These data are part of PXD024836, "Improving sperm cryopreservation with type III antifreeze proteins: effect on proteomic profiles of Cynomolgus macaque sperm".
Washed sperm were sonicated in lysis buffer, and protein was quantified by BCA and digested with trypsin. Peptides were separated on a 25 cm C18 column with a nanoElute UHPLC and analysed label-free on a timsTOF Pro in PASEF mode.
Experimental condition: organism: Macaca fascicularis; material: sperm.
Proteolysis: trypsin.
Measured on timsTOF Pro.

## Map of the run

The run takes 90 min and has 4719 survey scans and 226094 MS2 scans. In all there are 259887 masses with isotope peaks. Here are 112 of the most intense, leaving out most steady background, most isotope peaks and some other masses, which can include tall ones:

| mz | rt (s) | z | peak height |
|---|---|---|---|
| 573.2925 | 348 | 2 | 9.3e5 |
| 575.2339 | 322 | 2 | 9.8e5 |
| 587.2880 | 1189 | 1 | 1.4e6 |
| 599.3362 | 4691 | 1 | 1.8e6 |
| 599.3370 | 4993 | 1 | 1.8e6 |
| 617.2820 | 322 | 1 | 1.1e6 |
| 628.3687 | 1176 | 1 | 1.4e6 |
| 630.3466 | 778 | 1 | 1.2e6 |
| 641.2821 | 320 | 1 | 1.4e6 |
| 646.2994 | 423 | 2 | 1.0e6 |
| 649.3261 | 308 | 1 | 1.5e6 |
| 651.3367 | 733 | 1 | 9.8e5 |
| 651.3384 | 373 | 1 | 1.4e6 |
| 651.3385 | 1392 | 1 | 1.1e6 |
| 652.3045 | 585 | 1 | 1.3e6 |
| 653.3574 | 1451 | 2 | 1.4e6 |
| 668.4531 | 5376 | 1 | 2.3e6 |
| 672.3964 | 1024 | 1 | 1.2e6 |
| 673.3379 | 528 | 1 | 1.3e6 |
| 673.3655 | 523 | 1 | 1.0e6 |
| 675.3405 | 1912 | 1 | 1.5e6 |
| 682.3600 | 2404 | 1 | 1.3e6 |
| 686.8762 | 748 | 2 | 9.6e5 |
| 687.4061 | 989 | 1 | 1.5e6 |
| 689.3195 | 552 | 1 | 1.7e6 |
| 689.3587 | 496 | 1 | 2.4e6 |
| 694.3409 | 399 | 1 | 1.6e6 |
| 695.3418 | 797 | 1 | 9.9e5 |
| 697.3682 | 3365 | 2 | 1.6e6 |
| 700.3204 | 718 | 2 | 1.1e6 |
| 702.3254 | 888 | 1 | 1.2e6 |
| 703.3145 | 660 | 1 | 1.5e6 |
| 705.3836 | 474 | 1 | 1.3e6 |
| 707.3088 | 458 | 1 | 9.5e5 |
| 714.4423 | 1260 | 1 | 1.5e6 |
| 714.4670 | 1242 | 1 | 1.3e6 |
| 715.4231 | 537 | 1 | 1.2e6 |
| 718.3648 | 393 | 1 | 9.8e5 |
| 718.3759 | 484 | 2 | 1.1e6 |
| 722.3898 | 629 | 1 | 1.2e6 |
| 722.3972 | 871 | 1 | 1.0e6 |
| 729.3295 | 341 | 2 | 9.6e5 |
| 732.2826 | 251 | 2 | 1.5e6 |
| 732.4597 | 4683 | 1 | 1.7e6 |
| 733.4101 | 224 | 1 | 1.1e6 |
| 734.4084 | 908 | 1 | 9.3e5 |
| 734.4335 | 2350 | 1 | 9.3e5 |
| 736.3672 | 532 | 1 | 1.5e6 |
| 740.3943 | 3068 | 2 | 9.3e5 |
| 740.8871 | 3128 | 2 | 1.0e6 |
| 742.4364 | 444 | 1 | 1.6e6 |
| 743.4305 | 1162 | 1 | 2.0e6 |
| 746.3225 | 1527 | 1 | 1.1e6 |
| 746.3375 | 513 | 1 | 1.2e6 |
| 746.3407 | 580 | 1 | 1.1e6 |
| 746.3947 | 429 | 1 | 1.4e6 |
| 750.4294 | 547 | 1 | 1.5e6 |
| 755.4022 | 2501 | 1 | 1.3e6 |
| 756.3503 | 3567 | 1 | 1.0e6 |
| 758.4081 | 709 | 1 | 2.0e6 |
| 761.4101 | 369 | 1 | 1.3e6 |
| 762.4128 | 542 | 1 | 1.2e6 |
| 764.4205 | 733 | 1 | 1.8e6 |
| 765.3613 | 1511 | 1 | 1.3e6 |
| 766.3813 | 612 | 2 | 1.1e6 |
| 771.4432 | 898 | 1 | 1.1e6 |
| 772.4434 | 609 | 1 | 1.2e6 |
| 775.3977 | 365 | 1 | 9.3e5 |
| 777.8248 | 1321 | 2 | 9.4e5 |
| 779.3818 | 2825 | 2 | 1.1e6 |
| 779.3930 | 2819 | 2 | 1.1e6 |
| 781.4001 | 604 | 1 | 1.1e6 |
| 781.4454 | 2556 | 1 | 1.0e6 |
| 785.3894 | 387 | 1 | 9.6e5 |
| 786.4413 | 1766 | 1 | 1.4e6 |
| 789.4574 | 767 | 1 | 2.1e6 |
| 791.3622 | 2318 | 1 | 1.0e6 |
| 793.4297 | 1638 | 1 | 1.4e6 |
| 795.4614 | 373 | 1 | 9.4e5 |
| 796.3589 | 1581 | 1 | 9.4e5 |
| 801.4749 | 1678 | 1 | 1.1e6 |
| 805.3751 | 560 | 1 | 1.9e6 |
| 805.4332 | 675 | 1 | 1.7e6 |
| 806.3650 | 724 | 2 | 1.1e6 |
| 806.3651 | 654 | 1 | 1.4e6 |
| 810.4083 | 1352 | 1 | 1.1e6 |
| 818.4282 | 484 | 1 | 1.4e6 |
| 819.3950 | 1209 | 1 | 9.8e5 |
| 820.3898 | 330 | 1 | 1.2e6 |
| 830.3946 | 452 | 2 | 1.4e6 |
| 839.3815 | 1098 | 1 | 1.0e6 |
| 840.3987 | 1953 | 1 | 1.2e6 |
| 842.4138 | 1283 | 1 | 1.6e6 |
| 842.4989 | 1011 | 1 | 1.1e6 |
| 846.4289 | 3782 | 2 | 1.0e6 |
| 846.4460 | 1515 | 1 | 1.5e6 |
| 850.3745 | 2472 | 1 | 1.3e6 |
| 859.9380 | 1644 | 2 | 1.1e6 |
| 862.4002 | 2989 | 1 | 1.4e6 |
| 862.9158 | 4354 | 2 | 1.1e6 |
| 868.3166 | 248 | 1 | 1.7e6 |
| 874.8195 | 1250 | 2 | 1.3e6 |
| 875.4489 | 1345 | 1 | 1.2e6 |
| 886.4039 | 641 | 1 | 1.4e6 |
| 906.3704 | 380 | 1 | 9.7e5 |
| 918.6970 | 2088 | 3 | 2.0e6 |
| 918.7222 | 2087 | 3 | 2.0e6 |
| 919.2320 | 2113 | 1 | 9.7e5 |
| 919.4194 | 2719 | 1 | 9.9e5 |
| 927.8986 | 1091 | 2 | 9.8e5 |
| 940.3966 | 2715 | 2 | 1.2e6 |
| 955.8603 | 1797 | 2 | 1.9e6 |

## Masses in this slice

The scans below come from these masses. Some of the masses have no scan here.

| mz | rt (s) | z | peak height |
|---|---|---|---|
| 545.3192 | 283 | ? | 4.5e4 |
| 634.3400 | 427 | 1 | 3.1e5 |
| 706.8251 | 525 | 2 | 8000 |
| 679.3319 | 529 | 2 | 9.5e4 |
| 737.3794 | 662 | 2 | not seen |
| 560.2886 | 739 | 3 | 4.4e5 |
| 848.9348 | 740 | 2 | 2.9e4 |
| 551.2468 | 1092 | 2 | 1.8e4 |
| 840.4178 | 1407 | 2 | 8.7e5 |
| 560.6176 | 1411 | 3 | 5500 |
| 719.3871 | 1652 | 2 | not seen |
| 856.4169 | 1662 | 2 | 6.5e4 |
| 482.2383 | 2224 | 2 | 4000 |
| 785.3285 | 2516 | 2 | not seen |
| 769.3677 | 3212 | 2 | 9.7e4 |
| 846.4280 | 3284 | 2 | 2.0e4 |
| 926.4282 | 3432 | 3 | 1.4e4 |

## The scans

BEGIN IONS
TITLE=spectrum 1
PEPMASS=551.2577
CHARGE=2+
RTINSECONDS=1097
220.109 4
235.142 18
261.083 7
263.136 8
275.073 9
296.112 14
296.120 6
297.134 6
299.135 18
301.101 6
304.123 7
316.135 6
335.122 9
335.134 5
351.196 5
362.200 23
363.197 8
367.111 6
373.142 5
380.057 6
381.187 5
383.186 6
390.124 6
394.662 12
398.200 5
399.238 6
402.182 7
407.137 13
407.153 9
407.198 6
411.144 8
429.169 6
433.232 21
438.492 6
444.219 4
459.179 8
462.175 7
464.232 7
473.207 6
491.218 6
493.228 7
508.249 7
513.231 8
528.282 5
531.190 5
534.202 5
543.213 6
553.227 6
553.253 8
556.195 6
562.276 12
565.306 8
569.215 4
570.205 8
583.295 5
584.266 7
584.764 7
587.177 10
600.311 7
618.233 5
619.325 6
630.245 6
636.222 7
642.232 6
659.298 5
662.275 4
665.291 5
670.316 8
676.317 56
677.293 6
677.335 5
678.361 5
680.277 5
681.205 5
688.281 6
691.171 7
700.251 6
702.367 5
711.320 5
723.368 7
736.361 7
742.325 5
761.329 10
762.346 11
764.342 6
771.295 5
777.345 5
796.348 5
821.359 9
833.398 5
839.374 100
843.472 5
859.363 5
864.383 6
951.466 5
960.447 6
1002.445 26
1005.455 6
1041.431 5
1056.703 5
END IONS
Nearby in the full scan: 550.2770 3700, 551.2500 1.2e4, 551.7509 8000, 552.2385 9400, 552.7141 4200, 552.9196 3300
Candidate peptides: {"VYYNEATGGK": 0.99}
Ions assigned: 235.142 a2; 263.136 b2; 362.200 y4; 398.200 a3; 407.153 int(YNE); 433.232 y5; 562.276 y6; 659.298 y7-NH3; 676.317 y7; 821.359 y8-H2O; 839.374 y8; 1002.445 y9

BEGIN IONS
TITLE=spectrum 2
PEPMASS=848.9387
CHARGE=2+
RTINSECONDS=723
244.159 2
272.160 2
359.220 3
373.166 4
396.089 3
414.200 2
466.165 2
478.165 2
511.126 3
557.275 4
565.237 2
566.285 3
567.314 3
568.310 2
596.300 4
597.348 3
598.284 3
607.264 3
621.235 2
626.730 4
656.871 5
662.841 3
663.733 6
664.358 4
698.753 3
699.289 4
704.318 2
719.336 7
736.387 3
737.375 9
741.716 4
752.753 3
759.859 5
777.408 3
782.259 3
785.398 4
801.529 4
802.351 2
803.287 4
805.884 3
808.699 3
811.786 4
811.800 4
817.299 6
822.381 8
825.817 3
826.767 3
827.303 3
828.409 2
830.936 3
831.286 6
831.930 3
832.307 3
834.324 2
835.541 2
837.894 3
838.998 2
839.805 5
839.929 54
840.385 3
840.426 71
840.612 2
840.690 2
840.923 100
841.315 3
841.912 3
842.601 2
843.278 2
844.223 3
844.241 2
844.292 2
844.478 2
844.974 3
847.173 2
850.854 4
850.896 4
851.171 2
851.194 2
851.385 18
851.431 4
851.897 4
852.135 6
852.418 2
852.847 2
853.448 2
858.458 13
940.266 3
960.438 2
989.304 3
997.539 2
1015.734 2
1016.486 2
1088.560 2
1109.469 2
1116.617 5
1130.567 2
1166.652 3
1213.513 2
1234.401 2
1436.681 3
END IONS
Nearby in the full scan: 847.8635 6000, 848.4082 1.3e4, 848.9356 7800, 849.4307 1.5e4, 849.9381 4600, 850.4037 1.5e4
Candidate peptides: {"QPC[+57.0215]PVTRPPPPPEPK": 0.90}
Ions assigned: 244.159 y2; 466.165 b4-NH3; 557.275 b10-NH3^2; 565.237 b5-NH3; 567.314 y5; 662.841 b12^2; 664.358 y6; 736.387 y13^2; 822.381 b7-NH3; 839.929 parent-H2O^2; 840.426 parent-NH3^2; 840.923 parent-NH3^2 13C; 858.458 y8; 997.539 y9-NH3; 1016.486 b9-NH3; 1130.567 b10; 1436.681 b13-NH3

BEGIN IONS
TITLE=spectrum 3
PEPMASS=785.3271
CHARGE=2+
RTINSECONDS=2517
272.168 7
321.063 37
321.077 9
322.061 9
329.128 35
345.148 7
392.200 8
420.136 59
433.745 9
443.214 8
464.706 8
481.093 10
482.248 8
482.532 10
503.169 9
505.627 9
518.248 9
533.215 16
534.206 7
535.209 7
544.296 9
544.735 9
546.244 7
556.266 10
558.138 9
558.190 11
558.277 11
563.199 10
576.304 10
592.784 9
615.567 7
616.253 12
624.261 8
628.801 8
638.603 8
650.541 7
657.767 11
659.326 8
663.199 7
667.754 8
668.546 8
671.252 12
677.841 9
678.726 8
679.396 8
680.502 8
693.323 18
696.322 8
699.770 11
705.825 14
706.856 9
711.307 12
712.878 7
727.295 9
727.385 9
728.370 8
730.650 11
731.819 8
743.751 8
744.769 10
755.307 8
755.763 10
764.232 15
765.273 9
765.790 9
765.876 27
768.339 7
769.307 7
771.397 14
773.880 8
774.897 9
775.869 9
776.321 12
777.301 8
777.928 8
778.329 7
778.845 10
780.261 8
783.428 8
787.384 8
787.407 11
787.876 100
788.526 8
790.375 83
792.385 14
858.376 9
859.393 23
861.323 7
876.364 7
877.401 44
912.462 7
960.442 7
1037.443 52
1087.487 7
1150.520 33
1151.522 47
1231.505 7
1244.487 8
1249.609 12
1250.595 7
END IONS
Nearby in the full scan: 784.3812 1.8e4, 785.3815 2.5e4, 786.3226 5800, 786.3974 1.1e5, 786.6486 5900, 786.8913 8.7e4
Candidate peptides: {"C[+57.0215]C[+57.0215]VIC[+57.0215]SPGSYNPR": 0.99}
Ions assigned: 272.168 y2; 321.063 b2; 420.136 b3; 533.215 b4; 693.323 y6; 696.322 y12-H2O^2; 776.321 parent-H2O^2; 780.261 b6; 790.375 y7; 859.393 y8-H2O; 877.401 y8; 1037.443 y9; 1150.520 y10; 1249.609 y11

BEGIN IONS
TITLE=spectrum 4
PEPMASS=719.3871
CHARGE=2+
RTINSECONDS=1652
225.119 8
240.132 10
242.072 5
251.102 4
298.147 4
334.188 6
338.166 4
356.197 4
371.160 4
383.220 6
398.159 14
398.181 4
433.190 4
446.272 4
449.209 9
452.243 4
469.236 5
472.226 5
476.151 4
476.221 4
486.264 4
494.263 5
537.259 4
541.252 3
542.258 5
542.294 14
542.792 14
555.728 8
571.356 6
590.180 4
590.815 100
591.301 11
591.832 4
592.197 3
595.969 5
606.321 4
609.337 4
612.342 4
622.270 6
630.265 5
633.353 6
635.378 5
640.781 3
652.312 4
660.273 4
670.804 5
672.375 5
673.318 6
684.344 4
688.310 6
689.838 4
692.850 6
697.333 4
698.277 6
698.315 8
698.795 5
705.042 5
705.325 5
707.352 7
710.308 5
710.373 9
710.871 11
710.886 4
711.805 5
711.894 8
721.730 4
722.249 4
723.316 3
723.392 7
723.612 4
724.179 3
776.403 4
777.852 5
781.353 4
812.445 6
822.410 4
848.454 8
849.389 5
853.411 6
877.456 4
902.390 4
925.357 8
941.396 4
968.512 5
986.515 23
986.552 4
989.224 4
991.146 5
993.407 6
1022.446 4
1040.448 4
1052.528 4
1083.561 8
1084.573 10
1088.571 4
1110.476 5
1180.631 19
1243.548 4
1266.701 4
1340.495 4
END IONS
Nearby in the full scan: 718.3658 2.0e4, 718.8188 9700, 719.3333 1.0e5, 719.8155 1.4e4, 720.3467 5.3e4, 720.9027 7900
Candidate peptides: {"EKPPPGEGVTLWK": 0.60}
Ions assigned: 240.132 b2-H2O; 338.166 b3-NH3; 446.272 y3; 452.243 b4; 537.259 int(PPGEGV); 542.294 y10^2; 542.792 y10^2 13C; 590.815 y11^2; 606.321 b6; 710.373 parent-H2O^2; 710.871 parent-NH3^2; 968.512 y9-H2O; 986.515 y9; 1083.561 y10; 1084.573 y10 13C; 1088.571 b11-NH3; 1180.631 y11

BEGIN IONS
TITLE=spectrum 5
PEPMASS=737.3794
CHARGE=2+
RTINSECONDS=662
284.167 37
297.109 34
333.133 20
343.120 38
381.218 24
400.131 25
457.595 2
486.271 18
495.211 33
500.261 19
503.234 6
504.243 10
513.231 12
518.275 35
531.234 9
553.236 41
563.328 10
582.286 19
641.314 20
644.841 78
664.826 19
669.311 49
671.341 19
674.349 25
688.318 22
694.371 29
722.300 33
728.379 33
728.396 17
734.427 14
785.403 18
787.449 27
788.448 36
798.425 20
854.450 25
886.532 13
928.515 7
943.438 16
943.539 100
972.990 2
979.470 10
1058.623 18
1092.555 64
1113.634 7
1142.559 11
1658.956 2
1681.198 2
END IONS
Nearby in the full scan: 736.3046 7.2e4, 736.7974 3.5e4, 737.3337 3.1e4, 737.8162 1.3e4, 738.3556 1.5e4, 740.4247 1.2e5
Candidate peptides: {"SSGEGIGVIGVHPHK": 0.90}
Ions assigned: 284.167 y2; 343.120 b4-H2O; 381.218 y3; 513.231 b6-H2O; 518.275 y4; 531.234 b6; 669.311 b8-H2O; 728.379 parent-H2O^2; 787.449 y7; 886.532 y8; 943.539 y9; 1113.634 y11

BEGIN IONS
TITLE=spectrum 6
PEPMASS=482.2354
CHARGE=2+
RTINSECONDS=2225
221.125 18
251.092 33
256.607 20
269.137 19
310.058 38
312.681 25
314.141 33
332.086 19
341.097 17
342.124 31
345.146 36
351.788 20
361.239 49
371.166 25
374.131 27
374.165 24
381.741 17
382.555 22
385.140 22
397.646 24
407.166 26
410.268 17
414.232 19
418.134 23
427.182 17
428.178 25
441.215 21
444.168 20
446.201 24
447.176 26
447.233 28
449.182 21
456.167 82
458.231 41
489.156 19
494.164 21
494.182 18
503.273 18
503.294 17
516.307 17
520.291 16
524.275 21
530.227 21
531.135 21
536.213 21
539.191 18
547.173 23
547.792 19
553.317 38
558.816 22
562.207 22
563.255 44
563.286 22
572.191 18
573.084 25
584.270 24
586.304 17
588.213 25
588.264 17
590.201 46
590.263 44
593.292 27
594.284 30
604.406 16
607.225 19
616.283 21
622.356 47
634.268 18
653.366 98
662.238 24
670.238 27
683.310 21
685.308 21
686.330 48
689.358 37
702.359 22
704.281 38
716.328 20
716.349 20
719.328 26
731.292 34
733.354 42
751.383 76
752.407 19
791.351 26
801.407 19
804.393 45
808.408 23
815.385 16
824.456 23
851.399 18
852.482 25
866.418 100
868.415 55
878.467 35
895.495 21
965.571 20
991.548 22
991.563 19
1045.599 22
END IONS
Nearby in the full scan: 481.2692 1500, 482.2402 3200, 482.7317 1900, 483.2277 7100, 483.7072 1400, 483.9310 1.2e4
Candidate peptides: {"PDENFTLK": 0.55}
Ions assigned: 342.124 b3; 361.239 y3; 456.167 b4; 622.356 y5; 704.281 b6; 751.383 y6; 866.418 y7

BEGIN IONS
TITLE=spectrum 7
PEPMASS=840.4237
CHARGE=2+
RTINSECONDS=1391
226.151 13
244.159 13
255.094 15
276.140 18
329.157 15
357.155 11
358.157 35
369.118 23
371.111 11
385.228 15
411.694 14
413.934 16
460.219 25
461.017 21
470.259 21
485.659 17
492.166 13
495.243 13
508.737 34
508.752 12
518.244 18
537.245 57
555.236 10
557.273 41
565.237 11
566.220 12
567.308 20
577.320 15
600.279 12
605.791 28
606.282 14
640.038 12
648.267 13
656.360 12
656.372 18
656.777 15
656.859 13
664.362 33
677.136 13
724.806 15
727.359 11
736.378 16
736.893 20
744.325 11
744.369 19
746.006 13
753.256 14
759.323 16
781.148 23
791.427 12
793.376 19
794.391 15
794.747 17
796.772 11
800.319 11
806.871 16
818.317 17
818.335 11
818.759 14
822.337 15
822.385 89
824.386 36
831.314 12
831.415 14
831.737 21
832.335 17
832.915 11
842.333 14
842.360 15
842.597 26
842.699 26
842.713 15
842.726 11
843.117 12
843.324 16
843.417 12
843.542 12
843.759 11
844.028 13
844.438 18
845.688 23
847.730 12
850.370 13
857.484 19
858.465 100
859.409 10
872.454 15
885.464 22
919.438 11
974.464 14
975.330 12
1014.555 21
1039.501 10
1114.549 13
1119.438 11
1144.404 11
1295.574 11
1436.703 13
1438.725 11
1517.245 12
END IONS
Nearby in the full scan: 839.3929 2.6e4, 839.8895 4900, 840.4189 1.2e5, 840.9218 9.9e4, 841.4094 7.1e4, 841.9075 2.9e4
Compared with scan 2, the neutral mass is about 17.03 Da lighter. The peaks in common include scan 2's y2, y5, y6, y8 and y13^2.
Candidate peptides: {"[-17.0265]-QPC[+57.0215]PVTRPPPPPEPK": 0.99}
Ions assigned: 226.151 y2-H2O; 244.159 y2; 357.155 int(C[+57.0215]PV); 369.118 b3; 411.694 b7^2; 460.219 b8^2; 470.259 y4; 508.752 b9^2; 537.245 a5; 557.273 b10^2; 565.237 b5; 567.308 y5; 605.791 b11^2; 648.267 b6-H2O; 656.372 y12^2; 664.362 y6; 736.378 y13^2; 794.391 a7; 822.385 b7; 831.415 parent-H2O^2; 858.465 y8; 919.438 b8; 1014.555 y9; 1436.703 b13

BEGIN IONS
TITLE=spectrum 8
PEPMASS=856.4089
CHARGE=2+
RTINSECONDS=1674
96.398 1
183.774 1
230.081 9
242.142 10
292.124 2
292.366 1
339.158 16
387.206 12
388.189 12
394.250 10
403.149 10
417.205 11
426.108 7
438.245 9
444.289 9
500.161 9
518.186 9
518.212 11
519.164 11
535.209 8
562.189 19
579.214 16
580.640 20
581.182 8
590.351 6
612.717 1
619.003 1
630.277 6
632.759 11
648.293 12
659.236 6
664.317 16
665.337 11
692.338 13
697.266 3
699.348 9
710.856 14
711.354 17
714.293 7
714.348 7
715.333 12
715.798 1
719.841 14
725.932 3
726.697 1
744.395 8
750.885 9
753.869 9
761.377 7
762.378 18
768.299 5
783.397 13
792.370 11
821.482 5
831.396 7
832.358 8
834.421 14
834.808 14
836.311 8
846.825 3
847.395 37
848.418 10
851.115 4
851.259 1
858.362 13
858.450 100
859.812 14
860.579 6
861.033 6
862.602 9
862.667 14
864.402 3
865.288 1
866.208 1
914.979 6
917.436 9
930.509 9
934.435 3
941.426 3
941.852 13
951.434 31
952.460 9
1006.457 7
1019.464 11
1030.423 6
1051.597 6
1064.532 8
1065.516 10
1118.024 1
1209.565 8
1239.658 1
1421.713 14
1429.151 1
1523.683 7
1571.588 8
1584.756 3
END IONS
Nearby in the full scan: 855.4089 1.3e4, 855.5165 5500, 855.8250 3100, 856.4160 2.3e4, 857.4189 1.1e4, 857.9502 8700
Candidate peptides: {"QYQDLLSNC[+57.0215]DSLKK": 0.50}
Ions assigned: 292.124 b2; 518.186 b4-NH3; 535.209 b4; 590.351 y5; 630.277 b5-H2O; 648.293 b5; 710.856 y12^2; 711.354 y12^2 13C; 761.377 b6; 783.397 y13-H2O^2; 792.370 y13^2; 831.396 b7-NH3; 847.395 y7-NH3; 848.418 b7; 864.402 y7; 934.435 y8-NH3; 951.434 y8; 1064.532 y9

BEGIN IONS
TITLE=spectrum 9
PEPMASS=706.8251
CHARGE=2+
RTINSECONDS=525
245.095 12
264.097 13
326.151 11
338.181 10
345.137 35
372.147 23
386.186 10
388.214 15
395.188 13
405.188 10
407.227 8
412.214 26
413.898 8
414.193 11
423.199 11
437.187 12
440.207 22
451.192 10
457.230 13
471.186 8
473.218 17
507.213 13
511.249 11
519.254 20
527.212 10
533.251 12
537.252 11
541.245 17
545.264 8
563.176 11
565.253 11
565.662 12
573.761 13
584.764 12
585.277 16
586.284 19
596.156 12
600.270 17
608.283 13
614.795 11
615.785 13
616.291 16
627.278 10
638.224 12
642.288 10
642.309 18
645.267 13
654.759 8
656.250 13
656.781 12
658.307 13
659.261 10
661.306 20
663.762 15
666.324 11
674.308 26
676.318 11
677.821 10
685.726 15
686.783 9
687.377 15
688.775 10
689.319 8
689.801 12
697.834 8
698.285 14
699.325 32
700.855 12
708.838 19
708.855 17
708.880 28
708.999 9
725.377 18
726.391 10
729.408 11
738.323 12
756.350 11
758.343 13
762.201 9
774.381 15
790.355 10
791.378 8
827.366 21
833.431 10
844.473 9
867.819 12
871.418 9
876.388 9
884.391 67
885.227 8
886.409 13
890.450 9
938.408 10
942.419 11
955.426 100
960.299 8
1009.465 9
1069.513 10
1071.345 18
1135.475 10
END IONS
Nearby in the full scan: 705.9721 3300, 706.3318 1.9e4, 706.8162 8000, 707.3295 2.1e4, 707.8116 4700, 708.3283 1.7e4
Candidate peptides: {"ENTIAGANHTHTF": 0.99}
Ions assigned: 345.137 b3; 386.186 y3-H2O; 405.188 y7-H2O^2; 414.193 y7^2; 440.207 b4-H2O; 511.249 b5-H2O; 565.253 b11-NH3^2; 573.761 b11^2; 585.277 y11^2; 586.284 b6; 615.785 b12-NH3^2; 616.291 b12-NH3^2 13C; 642.309 y5; 697.834 parent-H2O^2; 738.323 y6-H2O; 756.350 y6; 827.366 y7; 884.391 y8; 938.408 y9-NH3; 955.426 y9; 1009.465 b10

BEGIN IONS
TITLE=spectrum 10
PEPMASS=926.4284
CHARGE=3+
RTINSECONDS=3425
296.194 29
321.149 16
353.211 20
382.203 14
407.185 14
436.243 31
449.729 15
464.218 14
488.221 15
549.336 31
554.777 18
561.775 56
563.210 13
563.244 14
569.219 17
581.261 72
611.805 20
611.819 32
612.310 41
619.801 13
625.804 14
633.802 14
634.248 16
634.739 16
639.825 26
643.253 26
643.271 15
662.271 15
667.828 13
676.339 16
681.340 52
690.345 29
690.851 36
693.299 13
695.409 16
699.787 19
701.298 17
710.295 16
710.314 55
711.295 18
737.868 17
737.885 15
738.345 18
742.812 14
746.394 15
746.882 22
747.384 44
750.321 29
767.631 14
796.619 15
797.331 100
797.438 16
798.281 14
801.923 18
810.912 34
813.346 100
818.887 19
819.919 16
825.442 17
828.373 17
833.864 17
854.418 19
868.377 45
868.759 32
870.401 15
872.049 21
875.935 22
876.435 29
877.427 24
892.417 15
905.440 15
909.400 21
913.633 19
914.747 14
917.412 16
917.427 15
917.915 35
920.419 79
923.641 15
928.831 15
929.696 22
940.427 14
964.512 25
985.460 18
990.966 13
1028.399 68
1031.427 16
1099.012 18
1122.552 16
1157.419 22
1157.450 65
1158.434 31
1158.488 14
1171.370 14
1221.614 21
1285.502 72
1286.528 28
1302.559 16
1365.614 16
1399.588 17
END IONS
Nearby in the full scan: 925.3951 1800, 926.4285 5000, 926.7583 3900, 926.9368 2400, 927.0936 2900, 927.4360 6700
Candidate peptides: {"TSHENMLIPVVGTLQEC[+57.0215]ASEENYR": 0.99}
Ions assigned: 296.194 int(PVV); 321.149 y2-NH3; 407.185 b7^2; 561.775 b10^2; 563.244 y4-H2O; 569.219 b5; 581.261 y4; 634.248 y10-H2O^2; 634.739 y10-NH3^2; 639.825 b12^2; 643.253 y10^2; 681.340 b13-H2O^2; 690.345 b13^2; 690.851 b13^2 13C; 699.787 y11^2; 710.314 y5; 737.885 b14-H2O^2; 746.882 b14^2; 750.321 y12^2; 797.331 y6; 801.923 b15-H2O^2; 810.912 b15^2; 813.346 b7; 828.373 y14^2; 868.377 y7; 909.400 b8-NH3; 917.427 y16-H2O^2; 917.915 y16-NH3^2; 920.419 parent-H2O^3; 990.966 b18^2; 1028.399 y8; 1099.012 b20^2; 1122.552 b10; 1157.450 y9; 1221.614 b11; 1285.502 y10

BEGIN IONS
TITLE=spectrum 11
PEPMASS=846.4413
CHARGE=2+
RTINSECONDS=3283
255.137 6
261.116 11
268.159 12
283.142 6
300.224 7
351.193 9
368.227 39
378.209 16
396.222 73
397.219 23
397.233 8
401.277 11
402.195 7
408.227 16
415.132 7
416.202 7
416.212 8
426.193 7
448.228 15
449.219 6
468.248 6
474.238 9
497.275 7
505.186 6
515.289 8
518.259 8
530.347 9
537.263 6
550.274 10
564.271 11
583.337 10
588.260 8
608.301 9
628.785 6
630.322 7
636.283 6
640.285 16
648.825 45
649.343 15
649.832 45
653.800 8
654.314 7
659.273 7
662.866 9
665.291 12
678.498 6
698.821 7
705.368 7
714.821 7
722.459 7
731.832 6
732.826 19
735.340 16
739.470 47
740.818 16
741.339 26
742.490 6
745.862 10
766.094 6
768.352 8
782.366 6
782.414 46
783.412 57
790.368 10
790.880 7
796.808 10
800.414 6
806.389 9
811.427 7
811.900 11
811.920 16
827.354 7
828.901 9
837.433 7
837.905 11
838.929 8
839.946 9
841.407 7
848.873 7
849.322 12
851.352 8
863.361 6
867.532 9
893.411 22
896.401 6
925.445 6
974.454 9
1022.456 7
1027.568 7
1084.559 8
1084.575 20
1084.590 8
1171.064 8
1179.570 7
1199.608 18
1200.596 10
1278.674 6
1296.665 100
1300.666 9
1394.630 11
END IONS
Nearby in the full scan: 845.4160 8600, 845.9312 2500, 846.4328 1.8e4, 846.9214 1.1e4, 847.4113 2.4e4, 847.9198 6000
Candidate peptides: {"AGPGLPDGC[+57.0215]QPLQLLR": 0.99}
Ions assigned: 283.142 b4; 368.227 a5; 378.209 b5-H2O; 396.222 b5; 537.263 int(PGLPDG); 608.301 b7; 722.459 y6-NH3; 739.470 y6; 782.414 y14^2; 837.433 parent-H2O^2; 867.532 y7; 1027.568 y8; 1084.590 y9; 1199.608 y10; 1296.665 y11

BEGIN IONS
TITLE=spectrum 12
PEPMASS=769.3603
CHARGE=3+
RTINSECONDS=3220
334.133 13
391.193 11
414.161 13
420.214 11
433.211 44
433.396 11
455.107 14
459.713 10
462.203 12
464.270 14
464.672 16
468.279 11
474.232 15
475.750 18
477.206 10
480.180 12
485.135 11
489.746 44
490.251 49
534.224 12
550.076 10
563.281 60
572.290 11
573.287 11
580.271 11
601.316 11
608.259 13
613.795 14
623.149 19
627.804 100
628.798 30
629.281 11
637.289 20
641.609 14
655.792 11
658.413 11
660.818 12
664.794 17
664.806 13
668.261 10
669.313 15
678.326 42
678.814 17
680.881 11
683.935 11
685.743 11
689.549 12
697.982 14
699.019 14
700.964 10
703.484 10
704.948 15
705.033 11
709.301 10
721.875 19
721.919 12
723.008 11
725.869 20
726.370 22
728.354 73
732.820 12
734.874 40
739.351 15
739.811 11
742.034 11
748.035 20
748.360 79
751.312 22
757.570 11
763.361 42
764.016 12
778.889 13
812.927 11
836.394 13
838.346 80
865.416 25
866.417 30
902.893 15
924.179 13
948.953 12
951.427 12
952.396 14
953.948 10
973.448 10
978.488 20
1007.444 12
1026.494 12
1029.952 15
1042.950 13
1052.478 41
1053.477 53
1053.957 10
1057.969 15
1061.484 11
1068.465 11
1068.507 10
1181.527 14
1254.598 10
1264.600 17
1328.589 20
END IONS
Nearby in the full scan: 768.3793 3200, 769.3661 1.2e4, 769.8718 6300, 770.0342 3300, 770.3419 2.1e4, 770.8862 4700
Candidate peptides: {"LREEAEHLFETLSDQM[+15.9949]WR": 0.99}
Ions assigned: 433.211 b7^2; 489.746 b8^2; 490.251 b8^2 13C; 563.281 b9^2; 572.290 y4-CH4SO; 627.804 b10^2; 655.792 y10-H2O^2; 664.806 y10^2; 669.313 b11-H2O^2; 678.326 b11^2; 725.869 b12-H2O^2; 726.370 b12-NH3^2; 728.354 b6; 734.874 b12^2; 748.035 parent-CH4SO^3; 751.312 y5; 763.361 parent-H2O^3; 838.346 y6; 865.416 b7; 951.427 y7; 973.448 b16^2; 978.488 b8; 1052.478 y8; 1053.477 y8 13C; 1057.969 b17-NH3^2; 1181.527 y9; 1254.598 b10; 1328.589 y10

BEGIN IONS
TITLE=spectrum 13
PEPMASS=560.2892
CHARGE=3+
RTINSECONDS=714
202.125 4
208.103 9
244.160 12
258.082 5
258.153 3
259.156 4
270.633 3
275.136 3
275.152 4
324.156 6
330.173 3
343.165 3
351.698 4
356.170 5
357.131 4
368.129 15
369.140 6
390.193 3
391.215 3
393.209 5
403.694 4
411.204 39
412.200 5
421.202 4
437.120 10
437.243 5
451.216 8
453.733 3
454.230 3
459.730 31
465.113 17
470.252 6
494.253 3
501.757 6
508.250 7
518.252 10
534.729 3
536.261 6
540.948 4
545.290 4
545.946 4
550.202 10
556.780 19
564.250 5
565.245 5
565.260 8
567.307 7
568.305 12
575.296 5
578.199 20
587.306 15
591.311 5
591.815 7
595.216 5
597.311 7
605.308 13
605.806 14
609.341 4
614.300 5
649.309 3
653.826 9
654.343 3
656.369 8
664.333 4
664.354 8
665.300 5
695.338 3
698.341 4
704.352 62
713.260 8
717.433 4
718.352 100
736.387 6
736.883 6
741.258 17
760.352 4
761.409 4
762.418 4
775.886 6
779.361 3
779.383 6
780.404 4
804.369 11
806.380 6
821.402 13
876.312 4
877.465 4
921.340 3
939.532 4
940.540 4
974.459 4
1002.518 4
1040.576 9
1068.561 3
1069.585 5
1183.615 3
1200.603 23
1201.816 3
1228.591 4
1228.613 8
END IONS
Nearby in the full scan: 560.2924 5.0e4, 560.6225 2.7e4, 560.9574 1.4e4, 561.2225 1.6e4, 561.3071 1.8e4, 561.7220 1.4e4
Candidate peptides: no reliable match

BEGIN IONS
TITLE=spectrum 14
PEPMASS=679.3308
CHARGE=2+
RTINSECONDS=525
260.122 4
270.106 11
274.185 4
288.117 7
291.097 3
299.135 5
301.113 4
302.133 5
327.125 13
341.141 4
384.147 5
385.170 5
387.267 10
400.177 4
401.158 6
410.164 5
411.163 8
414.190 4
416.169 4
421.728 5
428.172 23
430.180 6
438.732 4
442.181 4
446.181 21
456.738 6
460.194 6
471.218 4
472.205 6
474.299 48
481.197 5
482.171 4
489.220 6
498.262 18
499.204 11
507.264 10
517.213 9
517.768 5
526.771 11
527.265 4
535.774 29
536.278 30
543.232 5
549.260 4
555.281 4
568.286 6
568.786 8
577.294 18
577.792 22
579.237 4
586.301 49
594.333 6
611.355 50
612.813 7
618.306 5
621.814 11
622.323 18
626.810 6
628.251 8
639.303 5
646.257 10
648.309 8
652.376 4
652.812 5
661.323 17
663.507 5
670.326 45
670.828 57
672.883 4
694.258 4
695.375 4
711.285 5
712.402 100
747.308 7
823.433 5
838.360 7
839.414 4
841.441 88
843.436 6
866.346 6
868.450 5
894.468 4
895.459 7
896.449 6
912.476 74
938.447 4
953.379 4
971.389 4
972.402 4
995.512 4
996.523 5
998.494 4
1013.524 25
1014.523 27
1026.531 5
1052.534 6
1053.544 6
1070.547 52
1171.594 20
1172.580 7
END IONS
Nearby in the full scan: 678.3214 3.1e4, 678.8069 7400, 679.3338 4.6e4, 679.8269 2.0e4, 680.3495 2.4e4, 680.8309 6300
Candidate peptides: {"DATGTAETHSLVR": 0.99}
Ions assigned: 260.122 a3; 270.106 b3-H2O; 274.185 y2; 288.117 b3; 302.133 int(TAE); 327.125 b4-H2O; 387.267 y3; 428.172 b5-H2O; 446.181 b5; 456.738 y8^2; 474.299 y4; 498.262 y9-H2O^2; 499.204 b6-H2O; 507.264 y9^2; 517.213 b6; 526.771 y10-H2O^2; 527.265 y10-NH3^2; 535.774 y10^2; 536.278 y10^2 13C; 577.294 y11-H2O^2; 577.792 y11-NH3^2; 586.301 y11^2; 594.333 y5-NH3; 611.355 y5; 612.813 y12-H2O^2; 621.814 y12^2; 628.251 b7-H2O; 646.257 b7; 670.326 parent-H2O^2; 670.828 parent-NH3^2; 695.375 y6-NH3; 712.402 y6; 747.308 b8; 823.433 y7-H2O; 841.441 y7; 866.346 b9-H2O; 894.468 y8-H2O; 895.459 y8-NH3; 912.476 y8; 953.379 b10-H2O; 971.389 b10; 995.512 y9-H2O; 1013.524 y9; 1014.523 y9 13C; 1052.534 y10-H2O; 1053.544 y10-H2O 13C; 1070.547 y10; 1171.594 y11

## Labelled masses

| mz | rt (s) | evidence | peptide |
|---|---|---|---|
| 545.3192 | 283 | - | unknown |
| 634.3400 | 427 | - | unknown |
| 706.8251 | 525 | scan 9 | ENTIAGANHTHTF |
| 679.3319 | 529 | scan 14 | DATGTAETHSLVR |
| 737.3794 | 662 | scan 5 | SSGEGIGVIGVHPHK |
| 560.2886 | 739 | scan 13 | unknown |
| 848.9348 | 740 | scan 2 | QPC[+57.0215]PVTRPPPPPEPK |
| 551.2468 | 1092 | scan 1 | VYYNEATGGK |
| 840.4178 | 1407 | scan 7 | [-17.0265]-QPC[+57.0215]PVTRPPPPPEPK |
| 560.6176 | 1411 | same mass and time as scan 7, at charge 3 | [-17.0265]-QPC[+57.0215]PVTRPPPPPEPK |
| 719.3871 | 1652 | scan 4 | EKPPPGEGVTLWK (uncertain) |
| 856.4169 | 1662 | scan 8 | QYQDLLSNC[+57.0215]DSLKK (uncertain) |
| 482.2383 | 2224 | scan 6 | PDENFTLK (uncertain) |
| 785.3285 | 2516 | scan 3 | C[+57.0215]C[+57.0215]VIC[+57.0215]SPGSYNPR |
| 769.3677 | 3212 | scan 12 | LREEAEHLFETLSDQM[+15.9949]WR |
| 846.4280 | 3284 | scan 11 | AGPGLPDGC[+57.0215]QPLQLLR |
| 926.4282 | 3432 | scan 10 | TSHENMLIPVVGTLQEC[+57.0215]ASEENYR |